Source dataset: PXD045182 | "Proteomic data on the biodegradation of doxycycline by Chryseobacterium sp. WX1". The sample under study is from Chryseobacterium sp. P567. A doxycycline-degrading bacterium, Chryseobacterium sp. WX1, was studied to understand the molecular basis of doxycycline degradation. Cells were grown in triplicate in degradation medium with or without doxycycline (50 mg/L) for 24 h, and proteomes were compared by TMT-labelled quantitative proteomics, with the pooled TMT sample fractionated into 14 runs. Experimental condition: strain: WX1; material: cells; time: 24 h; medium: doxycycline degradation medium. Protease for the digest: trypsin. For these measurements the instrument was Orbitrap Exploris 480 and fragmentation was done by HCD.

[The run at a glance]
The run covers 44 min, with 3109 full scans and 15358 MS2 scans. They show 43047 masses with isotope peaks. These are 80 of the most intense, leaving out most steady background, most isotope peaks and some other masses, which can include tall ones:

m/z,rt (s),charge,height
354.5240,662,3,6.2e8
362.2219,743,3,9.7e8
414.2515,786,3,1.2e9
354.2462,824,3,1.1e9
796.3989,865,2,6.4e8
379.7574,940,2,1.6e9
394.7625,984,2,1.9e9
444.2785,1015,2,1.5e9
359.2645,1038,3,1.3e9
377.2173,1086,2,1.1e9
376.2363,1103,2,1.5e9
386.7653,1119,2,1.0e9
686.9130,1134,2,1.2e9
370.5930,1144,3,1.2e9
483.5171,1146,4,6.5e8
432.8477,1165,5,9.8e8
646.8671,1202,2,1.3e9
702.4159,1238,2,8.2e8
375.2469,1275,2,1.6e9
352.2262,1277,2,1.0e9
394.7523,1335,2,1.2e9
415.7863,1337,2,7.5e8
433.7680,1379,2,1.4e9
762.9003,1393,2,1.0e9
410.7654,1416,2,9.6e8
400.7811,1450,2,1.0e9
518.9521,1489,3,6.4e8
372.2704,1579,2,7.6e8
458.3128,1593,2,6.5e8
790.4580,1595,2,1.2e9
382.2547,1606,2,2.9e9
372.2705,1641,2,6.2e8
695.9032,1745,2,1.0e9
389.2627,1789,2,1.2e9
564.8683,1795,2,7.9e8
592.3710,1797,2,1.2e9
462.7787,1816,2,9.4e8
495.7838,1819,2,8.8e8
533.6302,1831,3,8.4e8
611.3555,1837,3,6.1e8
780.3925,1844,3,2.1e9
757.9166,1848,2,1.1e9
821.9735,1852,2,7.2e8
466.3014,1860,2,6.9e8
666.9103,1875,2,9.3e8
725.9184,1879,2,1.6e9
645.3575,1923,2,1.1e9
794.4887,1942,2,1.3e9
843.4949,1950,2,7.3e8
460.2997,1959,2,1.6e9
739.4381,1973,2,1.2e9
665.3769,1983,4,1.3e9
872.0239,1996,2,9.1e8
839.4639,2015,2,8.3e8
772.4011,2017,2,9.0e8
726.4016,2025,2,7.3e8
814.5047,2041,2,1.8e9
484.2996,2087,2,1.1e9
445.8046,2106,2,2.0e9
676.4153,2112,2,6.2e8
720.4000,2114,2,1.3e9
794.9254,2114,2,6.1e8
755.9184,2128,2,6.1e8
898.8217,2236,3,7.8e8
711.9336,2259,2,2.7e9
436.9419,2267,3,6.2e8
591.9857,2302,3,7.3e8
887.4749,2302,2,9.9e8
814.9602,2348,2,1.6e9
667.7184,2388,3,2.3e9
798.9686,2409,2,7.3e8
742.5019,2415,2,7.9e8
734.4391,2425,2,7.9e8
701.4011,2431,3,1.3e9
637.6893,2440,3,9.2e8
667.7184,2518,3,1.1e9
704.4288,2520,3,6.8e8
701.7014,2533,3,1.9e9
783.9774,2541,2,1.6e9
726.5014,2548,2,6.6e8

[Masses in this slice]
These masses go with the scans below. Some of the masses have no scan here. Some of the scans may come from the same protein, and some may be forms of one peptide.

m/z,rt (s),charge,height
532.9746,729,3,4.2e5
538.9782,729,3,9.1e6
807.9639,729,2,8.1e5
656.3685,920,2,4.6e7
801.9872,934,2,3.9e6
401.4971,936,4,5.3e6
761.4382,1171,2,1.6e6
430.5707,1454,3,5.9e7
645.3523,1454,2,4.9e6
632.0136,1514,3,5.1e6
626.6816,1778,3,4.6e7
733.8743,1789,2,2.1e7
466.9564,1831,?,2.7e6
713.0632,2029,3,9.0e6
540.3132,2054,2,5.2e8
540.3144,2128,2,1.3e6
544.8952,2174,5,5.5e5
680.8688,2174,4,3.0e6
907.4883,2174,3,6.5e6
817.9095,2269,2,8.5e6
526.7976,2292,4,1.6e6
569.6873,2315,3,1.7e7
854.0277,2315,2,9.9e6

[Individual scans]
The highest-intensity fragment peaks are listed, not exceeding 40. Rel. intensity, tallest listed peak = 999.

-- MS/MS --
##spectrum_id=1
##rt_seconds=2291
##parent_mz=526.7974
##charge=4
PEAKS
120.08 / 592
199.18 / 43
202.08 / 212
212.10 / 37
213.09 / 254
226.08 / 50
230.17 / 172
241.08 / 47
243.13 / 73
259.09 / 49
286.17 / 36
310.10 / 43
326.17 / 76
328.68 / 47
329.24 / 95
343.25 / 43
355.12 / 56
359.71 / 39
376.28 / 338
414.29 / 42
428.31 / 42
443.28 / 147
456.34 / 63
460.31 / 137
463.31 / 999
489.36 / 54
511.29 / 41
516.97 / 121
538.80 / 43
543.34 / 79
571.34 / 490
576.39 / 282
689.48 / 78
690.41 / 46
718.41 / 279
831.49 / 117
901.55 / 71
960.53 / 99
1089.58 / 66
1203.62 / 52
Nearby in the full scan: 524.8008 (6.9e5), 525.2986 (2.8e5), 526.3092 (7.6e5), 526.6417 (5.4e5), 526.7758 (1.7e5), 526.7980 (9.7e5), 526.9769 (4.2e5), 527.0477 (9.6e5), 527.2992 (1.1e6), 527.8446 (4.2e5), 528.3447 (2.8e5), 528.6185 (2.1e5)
What each peak is: Imm-F 120.08, internal-NP 212.10, internal-PD 213.09, tag ion 230.17, internal-EE-18 241.08, internal-LE 243.13, internal-EE 259.09, internal-PDL 326.17, b1 329.24, y1 376.28, b2 443.28, y2 463.31, a3 543.34, b3 571.34, y3 576.39, y4 689.48, a4 690.41, b4 718.41, b5 831.49, y6 901.55, b6 960.53, b7 1089.58, b8 1203.62
Interpretation: (+229.16)-VNQFLEENPDLISK(+229.16)
How sure: 99%
Source protein: a variant or close relative of N-acetyl-alpha-D-glucosaminyl L-malate synthase BshA (bshA, A0A411DSF2, Chryseobacterium indologenes)

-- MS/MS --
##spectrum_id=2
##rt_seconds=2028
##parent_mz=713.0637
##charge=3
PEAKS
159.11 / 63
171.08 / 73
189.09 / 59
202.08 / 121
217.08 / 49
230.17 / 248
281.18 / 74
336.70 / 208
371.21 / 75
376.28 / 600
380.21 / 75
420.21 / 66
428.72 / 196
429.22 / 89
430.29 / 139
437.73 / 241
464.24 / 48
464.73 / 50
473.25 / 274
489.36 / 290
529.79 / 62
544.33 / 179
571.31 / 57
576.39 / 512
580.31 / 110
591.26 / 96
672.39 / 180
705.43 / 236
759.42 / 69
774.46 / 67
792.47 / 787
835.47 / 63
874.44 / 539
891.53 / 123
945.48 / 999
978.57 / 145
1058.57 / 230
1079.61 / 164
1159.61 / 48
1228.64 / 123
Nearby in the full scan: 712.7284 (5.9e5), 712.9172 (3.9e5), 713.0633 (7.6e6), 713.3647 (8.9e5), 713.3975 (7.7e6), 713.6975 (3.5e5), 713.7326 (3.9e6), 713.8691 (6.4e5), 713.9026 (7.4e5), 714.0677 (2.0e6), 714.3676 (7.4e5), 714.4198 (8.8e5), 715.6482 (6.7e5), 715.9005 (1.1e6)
What each peak is: internal-TS-18 171.08, internal-TS 189.09, internal-SE 217.08, tag ion 230.17, y1 376.28, b2 430.29, y2 489.36, b3 544.33, y3 576.39, b4 672.39, y4 705.43, b5 759.42, y5-18 774.46, y5 792.47, b6 874.44, y6 891.53, b7 945.48, y7 978.57, b8 1058.57, y8 1079.61, b9 1159.61, b10-18 1228.64
Interpretation: (+229.16)-SINQSDAITSVSESLK(+229.16)
How sure: 99%
Source protein: N-acetyl-alpha-D-glucosaminyl L-malate synthase BshA (bshA, A0A411DSF2, Chryseobacterium indologenes)

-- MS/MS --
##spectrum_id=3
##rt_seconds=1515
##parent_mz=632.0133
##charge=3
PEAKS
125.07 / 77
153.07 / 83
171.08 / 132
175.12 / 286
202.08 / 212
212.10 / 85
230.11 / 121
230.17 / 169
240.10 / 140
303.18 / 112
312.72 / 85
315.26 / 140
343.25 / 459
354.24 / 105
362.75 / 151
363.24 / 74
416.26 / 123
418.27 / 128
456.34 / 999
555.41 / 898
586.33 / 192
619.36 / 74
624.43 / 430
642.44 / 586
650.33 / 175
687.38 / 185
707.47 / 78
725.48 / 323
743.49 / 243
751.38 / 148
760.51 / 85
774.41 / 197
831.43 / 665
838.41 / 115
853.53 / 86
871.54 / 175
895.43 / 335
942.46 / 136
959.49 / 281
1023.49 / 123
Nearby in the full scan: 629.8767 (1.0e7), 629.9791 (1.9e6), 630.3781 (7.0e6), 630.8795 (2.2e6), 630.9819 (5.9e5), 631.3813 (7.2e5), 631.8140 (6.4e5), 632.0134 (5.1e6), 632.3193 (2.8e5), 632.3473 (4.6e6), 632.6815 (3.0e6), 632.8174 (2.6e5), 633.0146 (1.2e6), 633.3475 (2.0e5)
What each peak is: y1 175.12, internal-TQ-18 212.10, internal-TQ 230.11, tag ion 230.17, y2 303.18, a1 315.26, b1 343.25, y3 416.26, b2 456.34, b3 555.41, y5-64 586.33, b4-18 624.43, b4 642.44, y5 650.33, y6-64 687.38, b5-18 725.48, b5 743.49, y6 751.38, y7-64 774.41, y8-64 831.43, y7 838.41, b6-18 853.53, b6 871.54, y8 895.43, y9-64 959.49, y9 1023.49
Interpretation: (+229.16)-IIVSTQQGSTSM(+15.99)LQR
How sure: 99%
Source protein: DNA translocase FtsK (EU348_22085, A0A411DTH7, Chryseobacterium indologenes)

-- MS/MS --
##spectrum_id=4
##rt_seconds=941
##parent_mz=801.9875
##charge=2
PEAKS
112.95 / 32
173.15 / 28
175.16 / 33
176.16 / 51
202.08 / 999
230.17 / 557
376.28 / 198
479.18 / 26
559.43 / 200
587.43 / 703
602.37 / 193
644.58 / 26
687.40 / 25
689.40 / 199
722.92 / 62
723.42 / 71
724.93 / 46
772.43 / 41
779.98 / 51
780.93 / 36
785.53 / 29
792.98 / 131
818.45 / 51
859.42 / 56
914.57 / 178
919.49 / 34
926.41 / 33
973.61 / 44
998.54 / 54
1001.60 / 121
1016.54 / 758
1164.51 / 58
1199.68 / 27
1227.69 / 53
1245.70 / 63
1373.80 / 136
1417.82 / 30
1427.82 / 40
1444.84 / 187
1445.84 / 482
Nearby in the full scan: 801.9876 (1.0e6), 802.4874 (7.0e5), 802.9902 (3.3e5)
What each peak is: tag ion 230.17, y1 376.28, a1 559.43, b1 587.43, y3 602.37, y4 689.40, b3 785.53, precursor-18^2 792.98, y5 818.45, b4 914.57, y6 919.49, a5 973.61, y7-18 998.54, b5 1001.60, y7 1016.54
Interpretation: (+229.16)-K(+229.16)PTESPEK(+229.16)
How sure: 95%
Source protein: DNA translocase FtsK (EU348_22085, A0A411DTH7, Chryseobacterium indologenes)

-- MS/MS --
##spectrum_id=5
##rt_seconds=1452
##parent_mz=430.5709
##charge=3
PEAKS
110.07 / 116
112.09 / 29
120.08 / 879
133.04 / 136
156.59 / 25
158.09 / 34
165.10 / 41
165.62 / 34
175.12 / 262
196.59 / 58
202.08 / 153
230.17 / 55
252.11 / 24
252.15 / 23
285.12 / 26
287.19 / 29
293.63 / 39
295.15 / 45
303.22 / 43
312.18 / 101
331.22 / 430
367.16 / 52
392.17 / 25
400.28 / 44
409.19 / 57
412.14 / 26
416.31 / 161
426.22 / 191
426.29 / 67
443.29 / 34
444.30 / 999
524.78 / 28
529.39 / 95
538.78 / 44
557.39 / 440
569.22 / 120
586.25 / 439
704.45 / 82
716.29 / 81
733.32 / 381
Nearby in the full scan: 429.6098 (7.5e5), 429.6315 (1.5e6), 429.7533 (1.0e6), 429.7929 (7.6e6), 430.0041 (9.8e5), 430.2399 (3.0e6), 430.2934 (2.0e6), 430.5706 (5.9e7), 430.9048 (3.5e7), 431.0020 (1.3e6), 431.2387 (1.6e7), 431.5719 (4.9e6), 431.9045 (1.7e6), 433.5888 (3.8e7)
What each peak is: Imm-H 110.07, Imm-R-17 112.09, Imm-F 120.08, Imm-C(cam) 133.04, y2^2 156.59, y1-17 158.09, y1 175.12, tag ion 230.17, internal-NH 252.11, y4-17^2 285.12, y4^2 293.63, y2-17 295.15, a1 303.22, y2 312.18, b1 331.22, y5^2 367.16, y3-17 409.19, internal-C(+57.02)NH 412.14, a2 416.31, y3 426.22, b2-18 426.29, b2 444.30, a3 529.39, b3 557.39, y4-17 569.22, y4 586.25, b4 704.45, y5-17 716.29, y5 733.32
Interpretation: (+229.16)-TLIFC(+57.02)NHR
How sure: 99%
Source protein: DEAD/DEAH box helicase (EU348_08635, A0A411DLK8, Chryseobacterium indologenes)

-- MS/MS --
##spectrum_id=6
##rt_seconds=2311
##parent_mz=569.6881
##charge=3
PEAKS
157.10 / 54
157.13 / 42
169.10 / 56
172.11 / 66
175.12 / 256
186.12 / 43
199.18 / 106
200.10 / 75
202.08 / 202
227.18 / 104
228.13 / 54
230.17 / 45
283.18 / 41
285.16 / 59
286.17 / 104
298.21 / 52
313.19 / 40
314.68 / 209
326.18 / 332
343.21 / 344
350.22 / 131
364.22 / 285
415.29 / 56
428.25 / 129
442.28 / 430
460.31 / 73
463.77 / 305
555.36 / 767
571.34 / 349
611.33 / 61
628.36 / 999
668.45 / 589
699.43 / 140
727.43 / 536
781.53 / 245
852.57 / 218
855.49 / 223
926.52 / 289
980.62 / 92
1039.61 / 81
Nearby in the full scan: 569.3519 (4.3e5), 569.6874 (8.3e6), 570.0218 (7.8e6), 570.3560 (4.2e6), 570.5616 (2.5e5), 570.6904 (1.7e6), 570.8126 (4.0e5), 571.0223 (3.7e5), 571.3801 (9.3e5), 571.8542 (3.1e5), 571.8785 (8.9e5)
What each peak is: internal-GV 157.10, internal-PA 169.10, y3^2 172.11, y1 175.12, internal-LI-28 199.18, internal-QA 200.10, internal-LI 227.18, internal-VQ 228.13, tag ion 230.17, internal-VQG 285.16, internal-ALI 298.21, internal-QAL 313.19, y3-17 326.18, y3 343.21, a2 415.29, y4 442.28, y5 555.36, b3 571.34, b4-17 611.33, b4 628.36, y6 668.45, a5 699.43, b5 727.43, y7 781.53, y8 852.57, b6 855.49, b7 926.52, y9 980.62, b8 1039.61
Interpretation: (+229.16)-NVQGVQALILVPAR
How sure: 99%
Source protein: DEAD/DEAH box helicase (EU348_08635, A0A411DLK8, Chryseobacterium indologenes)

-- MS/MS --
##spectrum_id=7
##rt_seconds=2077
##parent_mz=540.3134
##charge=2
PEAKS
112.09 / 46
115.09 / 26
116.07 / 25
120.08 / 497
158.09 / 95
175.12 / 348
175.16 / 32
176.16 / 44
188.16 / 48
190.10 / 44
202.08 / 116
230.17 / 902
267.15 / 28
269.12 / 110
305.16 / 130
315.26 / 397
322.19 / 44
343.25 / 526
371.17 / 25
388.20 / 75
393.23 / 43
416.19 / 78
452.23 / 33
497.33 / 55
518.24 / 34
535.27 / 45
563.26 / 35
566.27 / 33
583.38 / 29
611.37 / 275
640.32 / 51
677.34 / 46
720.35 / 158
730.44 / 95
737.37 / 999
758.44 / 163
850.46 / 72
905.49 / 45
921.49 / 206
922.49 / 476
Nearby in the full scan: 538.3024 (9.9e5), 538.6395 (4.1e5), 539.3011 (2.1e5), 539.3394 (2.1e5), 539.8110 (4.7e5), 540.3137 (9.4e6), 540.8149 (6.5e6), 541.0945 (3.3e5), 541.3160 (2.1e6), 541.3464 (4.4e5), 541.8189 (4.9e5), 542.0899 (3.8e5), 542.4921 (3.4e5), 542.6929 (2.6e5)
What each peak is: Imm-R-17 112.09, Imm-F 120.08, y1-17 158.09, y1 175.12, tag ion 230.17, internal-PGN 269.12, y2-17 305.16, a1 315.26, y2 322.19, b1 343.25, internal-PGNF 416.19, y3-17 452.23, b3 497.33, internal-PGNFF 563.26, y4-17 566.27, a4 583.38, b4 611.37, y5 640.32, y6-17 720.35, a5 730.44, y6 737.37, b5 758.44
Interpretation: (+229.16)-IPGNFFR
How sure: 99%
Source protein: Polyribonucleotide nucleotidyltransferase (pnp, A0A411DQJ8, Chryseobacterium indologenes)

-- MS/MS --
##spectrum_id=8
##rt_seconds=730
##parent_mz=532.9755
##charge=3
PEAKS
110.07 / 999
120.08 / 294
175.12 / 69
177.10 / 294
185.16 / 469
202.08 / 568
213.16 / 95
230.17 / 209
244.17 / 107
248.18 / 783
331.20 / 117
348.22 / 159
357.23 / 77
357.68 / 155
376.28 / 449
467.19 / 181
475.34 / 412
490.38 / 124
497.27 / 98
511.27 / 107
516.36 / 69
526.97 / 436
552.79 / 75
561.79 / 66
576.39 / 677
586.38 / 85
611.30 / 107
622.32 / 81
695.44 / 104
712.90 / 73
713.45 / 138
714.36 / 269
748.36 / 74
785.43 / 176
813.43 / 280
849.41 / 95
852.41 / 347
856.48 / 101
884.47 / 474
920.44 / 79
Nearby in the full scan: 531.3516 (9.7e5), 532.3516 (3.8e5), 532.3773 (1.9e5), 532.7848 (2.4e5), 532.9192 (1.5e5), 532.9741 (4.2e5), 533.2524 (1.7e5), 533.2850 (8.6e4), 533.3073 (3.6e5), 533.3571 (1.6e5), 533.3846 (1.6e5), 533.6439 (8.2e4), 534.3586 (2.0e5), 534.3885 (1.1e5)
What each peak is: Imm-H 110.07, tag ion 230.17, y4-18^2 348.22, y4^2 357.23, y1 376.28, y2 475.34, b8^2 511.27, precursor-18^3 526.97, b9-18^2 552.79, b9^2 561.79, y3 576.39, y4-18 695.44, y4 713.45, b5 714.36, a6 785.43, b6 813.43, a7 856.48, b7 884.47
Interpretation: (+229.16)-ET(-18.01)ANSVAHTVK(+229.16)
How sure: 50%
Alternatives: (+229.16)-ETANS(-18.01)VAHTVK(+229.16), probability 25%; (+229.16)-E(-18.01)TANSVAHTVK(+229.16), probability 15%
Source protein: YtxH domain-containing protein (EU348_22025, A0A411DTI9, Chryseobacterium indologenes)

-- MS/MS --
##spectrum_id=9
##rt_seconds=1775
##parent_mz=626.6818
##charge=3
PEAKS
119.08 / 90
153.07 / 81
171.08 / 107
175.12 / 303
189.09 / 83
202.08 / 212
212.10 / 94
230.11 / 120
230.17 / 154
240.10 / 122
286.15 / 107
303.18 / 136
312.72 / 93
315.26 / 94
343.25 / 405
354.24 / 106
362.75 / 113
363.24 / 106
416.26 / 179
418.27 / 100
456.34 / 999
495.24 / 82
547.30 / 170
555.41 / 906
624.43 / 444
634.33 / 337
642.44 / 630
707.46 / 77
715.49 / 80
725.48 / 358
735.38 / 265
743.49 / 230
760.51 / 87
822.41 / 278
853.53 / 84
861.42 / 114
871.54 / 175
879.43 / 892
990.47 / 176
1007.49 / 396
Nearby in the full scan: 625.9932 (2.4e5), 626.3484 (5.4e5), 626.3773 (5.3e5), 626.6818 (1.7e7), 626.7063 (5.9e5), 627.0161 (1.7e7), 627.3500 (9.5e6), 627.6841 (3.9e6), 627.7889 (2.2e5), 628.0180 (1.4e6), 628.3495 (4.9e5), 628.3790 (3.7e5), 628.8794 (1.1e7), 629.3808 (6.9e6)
Against scan 3, the neutral mass is about 15.99 Da lighter. Shared peaks include scan 3's b2, b3, b4, b5, b6, y1, y2 and y3. Shifted by that mass: that scan's y5 to 634.33, y6 to 735.38, y7 to 822.41, y8 to 879.43, y9 to 1007.49.
What each peak is: internal-ST-18 171.08, y1 175.12, internal-ST 189.09, internal-TQ-18 212.10, internal-TQ 230.11, tag ion 230.17, y2-17 286.15, y2 303.18, a1 315.26, b1 343.25, y3 416.26, b2 456.34, y9-18^2 495.24, y4 547.30, b3 555.41, b4-18 624.43, y5 634.33, b4 642.44, a5 715.49, b5-18 725.48, y6 735.38, b5 743.49, y7 822.41, b6-18 853.53, y8-18 861.42, b6 871.54, y8 879.43, y9-17 990.47, y9 1007.49
Interpretation: (+229.16)-IIVSTQQGSTSMLQR
How sure: 99%
Source protein: DNA translocase FtsK (EU348_22085, A0A411DTH7, Chryseobacterium indologenes)

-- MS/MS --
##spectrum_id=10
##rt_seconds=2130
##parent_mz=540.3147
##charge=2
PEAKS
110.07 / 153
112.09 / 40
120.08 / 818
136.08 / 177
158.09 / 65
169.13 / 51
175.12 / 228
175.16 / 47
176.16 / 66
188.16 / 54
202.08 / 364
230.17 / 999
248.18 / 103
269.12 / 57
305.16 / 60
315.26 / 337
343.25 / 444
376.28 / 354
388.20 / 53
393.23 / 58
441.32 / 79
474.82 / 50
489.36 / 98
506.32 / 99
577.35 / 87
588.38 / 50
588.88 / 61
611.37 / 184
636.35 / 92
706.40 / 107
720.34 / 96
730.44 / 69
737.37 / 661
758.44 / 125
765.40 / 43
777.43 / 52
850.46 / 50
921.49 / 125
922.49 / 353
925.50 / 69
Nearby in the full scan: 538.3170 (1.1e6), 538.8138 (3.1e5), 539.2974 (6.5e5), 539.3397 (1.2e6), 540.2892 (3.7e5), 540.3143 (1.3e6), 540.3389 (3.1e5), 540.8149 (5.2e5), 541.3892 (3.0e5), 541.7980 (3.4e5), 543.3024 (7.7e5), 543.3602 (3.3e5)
The same precursor as scan 7. Recurring here: that scan's b1, b4, b5, y1 and y6.
What each peak is: Imm-R-17 112.09, Imm-F 120.08, y1-17 158.09, y1 175.12, tag ion 230.17, internal-PGN 269.12, y2-17 305.16, a1 315.26, b1 343.25, b4 611.37, y6-17 720.34, a5 730.44, y6 737.37, b5 758.44
Interpretation: (+229.16)-IPGNFFR
How sure: 95%
Source protein: Polyribonucleotide nucleotidyltransferase (pnp, A0A411DQJ8, Chryseobacterium indologenes)

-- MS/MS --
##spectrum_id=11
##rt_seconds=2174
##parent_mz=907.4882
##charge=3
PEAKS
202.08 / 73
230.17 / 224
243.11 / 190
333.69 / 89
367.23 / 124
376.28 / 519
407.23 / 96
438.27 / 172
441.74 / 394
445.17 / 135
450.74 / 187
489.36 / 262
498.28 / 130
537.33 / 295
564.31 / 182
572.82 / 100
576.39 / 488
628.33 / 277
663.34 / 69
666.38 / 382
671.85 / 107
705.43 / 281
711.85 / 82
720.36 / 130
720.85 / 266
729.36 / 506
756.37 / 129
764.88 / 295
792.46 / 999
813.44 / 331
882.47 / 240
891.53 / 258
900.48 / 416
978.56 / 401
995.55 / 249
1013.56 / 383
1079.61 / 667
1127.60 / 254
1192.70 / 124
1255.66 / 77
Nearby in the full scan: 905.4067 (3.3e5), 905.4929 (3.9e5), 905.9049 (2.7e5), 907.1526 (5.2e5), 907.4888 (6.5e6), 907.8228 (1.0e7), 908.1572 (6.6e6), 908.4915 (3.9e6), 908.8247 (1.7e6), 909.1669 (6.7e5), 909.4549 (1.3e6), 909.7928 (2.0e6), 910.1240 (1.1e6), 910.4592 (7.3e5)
Relative to scan 2, this peptide measures about 583.27 Da heavier. Recurring here: scan 2's y1, y2, y3, y4, y5, y6, y7 and y8. Moved by the same mass: that scan's b2 to 1013.56 (b7 here), b3 to 1127.60 (b8 here), b4 to 1255.66 (b9 here).
What each peak is: tag ion 230.17, internal-NQ 243.11, b4^2 333.69, b1 367.23, y1 376.28, b5^2 407.23, b2 438.27, b6-18^2 441.74, internal-NQSD 445.17, b6^2 450.74, y2 489.36, b7-18^2 498.28, b3 537.33, b8^2 564.31, y3 576.39, b9^2 628.33, b10-17^2 663.34, b4 666.38, b10^2 671.85, y4 705.43, b11-18^2 720.36, b11-17^2 720.85, b11^2 729.36, b12-17^2 756.37, b12^2 764.88, y5 792.46, b5 813.44, b6-18 882.47, y6 891.53, b6 900.48, y7 978.56, b7-18 995.55, b7 1013.56, y8 1079.61, b8 1127.60, y9 1192.70, b9 1255.66
Interpretation: (+229.16)-HAVEFSINQSDAITSVSESLK(+229.16)
How sure: 99%
Source protein: N-acetyl-alpha-D-glucosaminyl L-malate synthase BshA (bshA, A0A411DSF2, Chryseobacterium indologenes)

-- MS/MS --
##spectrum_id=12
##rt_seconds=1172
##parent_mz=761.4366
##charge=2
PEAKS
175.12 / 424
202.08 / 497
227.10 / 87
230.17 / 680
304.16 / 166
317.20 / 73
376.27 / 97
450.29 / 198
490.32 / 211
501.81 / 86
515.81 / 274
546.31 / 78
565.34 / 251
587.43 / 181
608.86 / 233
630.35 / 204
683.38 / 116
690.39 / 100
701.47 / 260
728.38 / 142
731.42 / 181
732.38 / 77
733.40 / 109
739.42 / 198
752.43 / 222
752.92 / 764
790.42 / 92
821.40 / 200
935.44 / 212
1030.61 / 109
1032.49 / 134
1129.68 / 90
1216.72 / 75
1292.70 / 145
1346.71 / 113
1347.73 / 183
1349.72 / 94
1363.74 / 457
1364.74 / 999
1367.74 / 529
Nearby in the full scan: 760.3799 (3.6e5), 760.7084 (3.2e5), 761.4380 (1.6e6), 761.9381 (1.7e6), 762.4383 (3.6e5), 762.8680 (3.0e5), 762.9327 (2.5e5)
What each peak is: y1 175.12, tag ion 230.17, b4^2 450.29, b5^2 515.81, b6^2 565.34, b1 587.43, b7^2 608.86, b2 701.47, precursor-18^2 752.43, precursor-17^2 752.92, y7 821.40, y8 935.44, b5 1030.61, b6 1129.68, b7 1216.72
Interpretation: (+229.16)-K(+229.16)NPTMVSMR
How sure: 99%
Source protein: DNA translocase FtsK (EU348_22085, A0A411DTH7, Chryseobacterium indologenes)

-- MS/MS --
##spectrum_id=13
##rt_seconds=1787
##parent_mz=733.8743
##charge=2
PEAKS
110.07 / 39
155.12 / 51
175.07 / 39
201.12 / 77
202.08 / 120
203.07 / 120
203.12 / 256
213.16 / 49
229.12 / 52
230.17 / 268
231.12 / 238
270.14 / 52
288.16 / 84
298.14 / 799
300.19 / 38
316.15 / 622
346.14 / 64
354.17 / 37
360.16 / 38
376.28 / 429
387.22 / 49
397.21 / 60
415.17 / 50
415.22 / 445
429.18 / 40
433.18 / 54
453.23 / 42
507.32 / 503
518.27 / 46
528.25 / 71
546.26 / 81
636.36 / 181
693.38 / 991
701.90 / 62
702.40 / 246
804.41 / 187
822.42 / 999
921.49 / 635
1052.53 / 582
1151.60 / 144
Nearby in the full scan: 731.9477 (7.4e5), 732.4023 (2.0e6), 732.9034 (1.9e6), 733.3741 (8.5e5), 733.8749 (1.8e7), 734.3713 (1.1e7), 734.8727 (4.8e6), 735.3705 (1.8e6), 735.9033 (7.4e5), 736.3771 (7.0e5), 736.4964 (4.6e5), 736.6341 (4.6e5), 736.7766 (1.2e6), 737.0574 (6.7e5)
What each peak is: a2 175.07, internal-SI 201.12, b2 203.07, internal-VM-28 203.12, internal-IV 213.16, internal-VE 229.12, tag ion 230.17, internal-VM 231.12, a3 288.16, b3-18 298.14, internal-SIV 300.19, b3 316.15, internal-MVE 360.16, y1 376.28, a4 387.22, b4-18 397.21, b4 415.22, y2 507.32, a5 518.27, b5-18 528.25, b5 546.26, y3 636.36, y4 693.38, y5-18 804.41, y5 822.42, y6 921.49, y7 1052.53, y8 1151.60
Interpretation: DSIVMVEGEMK(+229.16)
How sure: 99%
Source protein: Polyribonucleotide nucleotidyltransferase (pnp, A0A411DQJ8, Chryseobacterium indologenes)

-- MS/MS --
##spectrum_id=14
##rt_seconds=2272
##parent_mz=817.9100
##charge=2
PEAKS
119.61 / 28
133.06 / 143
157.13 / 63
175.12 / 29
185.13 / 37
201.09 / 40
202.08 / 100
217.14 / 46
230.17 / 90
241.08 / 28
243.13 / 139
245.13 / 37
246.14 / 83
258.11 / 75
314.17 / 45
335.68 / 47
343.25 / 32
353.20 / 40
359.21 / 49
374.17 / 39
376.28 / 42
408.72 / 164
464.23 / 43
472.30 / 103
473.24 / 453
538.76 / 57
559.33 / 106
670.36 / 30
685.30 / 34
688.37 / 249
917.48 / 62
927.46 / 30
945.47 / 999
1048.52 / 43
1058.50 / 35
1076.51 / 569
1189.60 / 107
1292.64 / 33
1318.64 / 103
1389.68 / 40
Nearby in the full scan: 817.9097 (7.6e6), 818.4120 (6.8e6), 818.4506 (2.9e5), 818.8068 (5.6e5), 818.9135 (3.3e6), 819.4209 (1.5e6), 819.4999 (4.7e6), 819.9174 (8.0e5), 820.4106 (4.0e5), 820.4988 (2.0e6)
What each peak is: y1 133.06, internal-AI-28 157.13, internal-AI 185.13, internal-EA 201.09, internal-ML-28 217.14, tag ion 230.17, internal-LE 243.13, internal-ML 245.13, y2 246.14, internal-EQ 258.11, internal-LEA 314.17, b1 359.21, internal-EML 374.17, b2 472.30, b3 559.33, b4-18 670.36, b4 688.37, a6 917.48, b6-18 927.46, b6 945.47, a7 1048.52, b7-18 1058.50, b7 1076.51, b8 1189.60, b9 1318.64, b10 1389.68
Interpretation: (+229.16)-EISEQEMLEAIN
How sure: 99%
Source protein: Polyribonucleotide nucleotidyltransferase (pnp, A0A411DQJ8, Chryseobacterium indologenes)

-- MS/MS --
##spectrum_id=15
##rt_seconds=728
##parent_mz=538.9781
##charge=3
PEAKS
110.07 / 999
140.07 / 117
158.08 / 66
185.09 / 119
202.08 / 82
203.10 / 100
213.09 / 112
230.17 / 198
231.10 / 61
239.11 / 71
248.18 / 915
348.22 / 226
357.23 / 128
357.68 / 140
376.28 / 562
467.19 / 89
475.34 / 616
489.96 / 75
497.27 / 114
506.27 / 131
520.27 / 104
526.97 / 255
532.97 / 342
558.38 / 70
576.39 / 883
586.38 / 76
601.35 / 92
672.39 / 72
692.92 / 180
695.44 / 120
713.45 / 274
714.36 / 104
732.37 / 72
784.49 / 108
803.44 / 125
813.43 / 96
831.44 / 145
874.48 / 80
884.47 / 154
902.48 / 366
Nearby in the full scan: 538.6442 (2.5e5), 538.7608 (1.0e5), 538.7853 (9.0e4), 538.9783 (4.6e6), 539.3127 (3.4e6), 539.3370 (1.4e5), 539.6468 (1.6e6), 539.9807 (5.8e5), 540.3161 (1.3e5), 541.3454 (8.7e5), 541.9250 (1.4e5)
What each peak is: Imm-H 110.07, tag ion 230.17, internal-HT 239.11, y4-18^2 348.22, y4^2 357.23, y1 376.28, y2 475.34, b8^2 520.27, precursor-18^3 532.97, y3-18 558.38, y3 576.39, y4-18 695.44, y4 713.45, b5-18 714.36, b5 732.37, y5 784.49, a6 803.44, b6-18 813.43, b6 831.44, a7 874.48, b7-18 884.47, b7 902.48
Interpretation: (+229.16)-ETANSVAHTVK(+229.16)
How sure: 99%
Source protein: YtxH domain-containing protein (EU348_22025, A0A411DTI9, Chryseobacterium indologenes)

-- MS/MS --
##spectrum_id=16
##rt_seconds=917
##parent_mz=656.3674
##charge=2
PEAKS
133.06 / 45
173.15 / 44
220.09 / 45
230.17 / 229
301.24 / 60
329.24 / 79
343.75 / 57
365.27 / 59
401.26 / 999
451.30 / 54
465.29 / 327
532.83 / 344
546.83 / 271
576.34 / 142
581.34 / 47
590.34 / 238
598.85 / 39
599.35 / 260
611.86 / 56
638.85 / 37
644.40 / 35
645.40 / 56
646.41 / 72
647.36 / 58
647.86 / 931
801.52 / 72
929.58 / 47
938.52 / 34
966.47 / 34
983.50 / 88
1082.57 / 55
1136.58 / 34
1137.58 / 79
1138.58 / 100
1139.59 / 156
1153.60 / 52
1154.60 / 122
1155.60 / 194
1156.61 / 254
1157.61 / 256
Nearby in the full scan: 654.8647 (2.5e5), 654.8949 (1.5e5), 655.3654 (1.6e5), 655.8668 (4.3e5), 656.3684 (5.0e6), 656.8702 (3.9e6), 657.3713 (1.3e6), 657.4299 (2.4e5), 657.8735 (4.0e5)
What each peak is: y1 133.06, y2 220.09, tag ion 230.17, a1 301.24, b1 329.24, b4^2 465.29, b5^2 546.83, b6-18^2 581.34, b6^2 590.34, precursor-18^2 647.36, precursor-17^2 647.86, b3 801.52, b4 929.58, y6-17 966.47, y6 983.50
Interpretation: (+229.16)-VK(+229.16)DQYSN
How sure: 98%
Source protein: YtxH domain-containing protein (EU348_22025, A0A411DTI9, Chryseobacterium indologenes)

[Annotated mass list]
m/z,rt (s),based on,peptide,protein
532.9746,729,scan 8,(+229.16)-ET(-18.01)ANSVAHTVK(+229.16) (site uncertain),YtxH domain-containing protein (A0A411DTI9)
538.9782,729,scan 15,(+229.16)-ETANSVAHTVK(+229.16),YtxH domain-containing protein (A0A411DTI9)
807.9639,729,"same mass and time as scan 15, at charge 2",(+229.16)-ETANSVAHTVK(+229.16),YtxH domain-containing protein (A0A411DTI9)
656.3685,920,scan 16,(+229.16)-VK(+229.16)DQYSN,YtxH domain-containing protein (A0A411DTI9)
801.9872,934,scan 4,(+229.16)-K(+229.16)PTESPEK(+229.16),DNA translocase FtsK (A0A411DTH7)
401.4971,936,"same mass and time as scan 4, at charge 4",(+229.16)-K(+229.16)PTESPEK(+229.16),DNA translocase FtsK (A0A411DTH7)
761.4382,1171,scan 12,(+229.16)-K(+229.16)NPTMVSMR,DNA translocase FtsK (A0A411DTH7)
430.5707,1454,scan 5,(+229.16)-TLIFC(+57.02)NHR,DEAD/DEAH box helicase (A0A411DLK8)
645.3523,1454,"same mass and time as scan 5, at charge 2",(+229.16)-TLIFC(+57.02)NHR,DEAD/DEAH box helicase (A0A411DLK8)
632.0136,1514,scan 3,(+229.16)-IIVSTQQGSTSM(+15.99)LQR,DNA translocase FtsK (A0A411DTH7)
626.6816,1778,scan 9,(+229.16)-IIVSTQQGSTSMLQR,DNA translocase FtsK (A0A411DTH7)
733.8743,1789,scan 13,DSIVMVEGEMK(+229.16),pnp
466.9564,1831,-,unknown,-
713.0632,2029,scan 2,(+229.16)-SINQSDAITSVSESLK(+229.16),bshA
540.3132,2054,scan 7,(+229.16)-IPGNFFR,pnp
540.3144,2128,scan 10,(+229.16)-IPGNFFR,pnp
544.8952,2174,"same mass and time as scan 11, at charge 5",(+229.16)-HAVEFSINQSDAITSVSESLK(+229.16),bshA
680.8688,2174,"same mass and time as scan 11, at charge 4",(+229.16)-HAVEFSINQSDAITSVSESLK(+229.16),bshA
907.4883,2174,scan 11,(+229.16)-HAVEFSINQSDAITSVSESLK(+229.16),bshA
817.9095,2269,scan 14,(+229.16)-EISEQEMLEAIN,pnp
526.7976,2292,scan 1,(+229.16)-VNQFLEENPDLISK(+229.16),a variant or close relative of bshA
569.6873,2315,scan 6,(+229.16)-NVQGVQALILVPAR,DEAD/DEAH box helicase (A0A411DLK8)
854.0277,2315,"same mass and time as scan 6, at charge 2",(+229.16)-NVQGVQALILVPAR,DEAD/DEAH box helicase (A0A411DLK8)

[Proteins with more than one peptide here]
- Scans 1, 2 and 11: 3 peptides of N-acetyl-alpha-D-glucosaminyl L-malate synthase BshA (bshA, A0A411DSF2, Chryseobacterium indologenes) or of its close relatives.
- Scans 3, 4, 9 and 12: 3 peptides of DNA translocase FtsK (EU348_22085, A0A411DTH7, Chryseobacterium indologenes). These scans cover residues 8-15, 471-479 and 795-809 of its 859 residues.
- Scans 5 and 6: 2 peptides of DEAD/DEAH box helicase (EU348_08635, A0A411DLK8, Chryseobacterium indologenes). These scans cover residues 57-70 and 229-236 of its 435 residues.
- Scans 7, 10, 13 and 14: 3 peptides of Polyribonucleotide nucleotidyltransferase (pnp, A0A411DQJ8, Chryseobacterium indologenes). These scans cover residues 76-82 and 187-209 of its 751 residues.
- Scans 8, 15 and 16: 2 peptides of YtxH domain-containing protein (EU348_22025, A0A411DTI9, Chryseobacterium indologenes). These scans cover residues 63-69 and 76-86 of its 116 residues.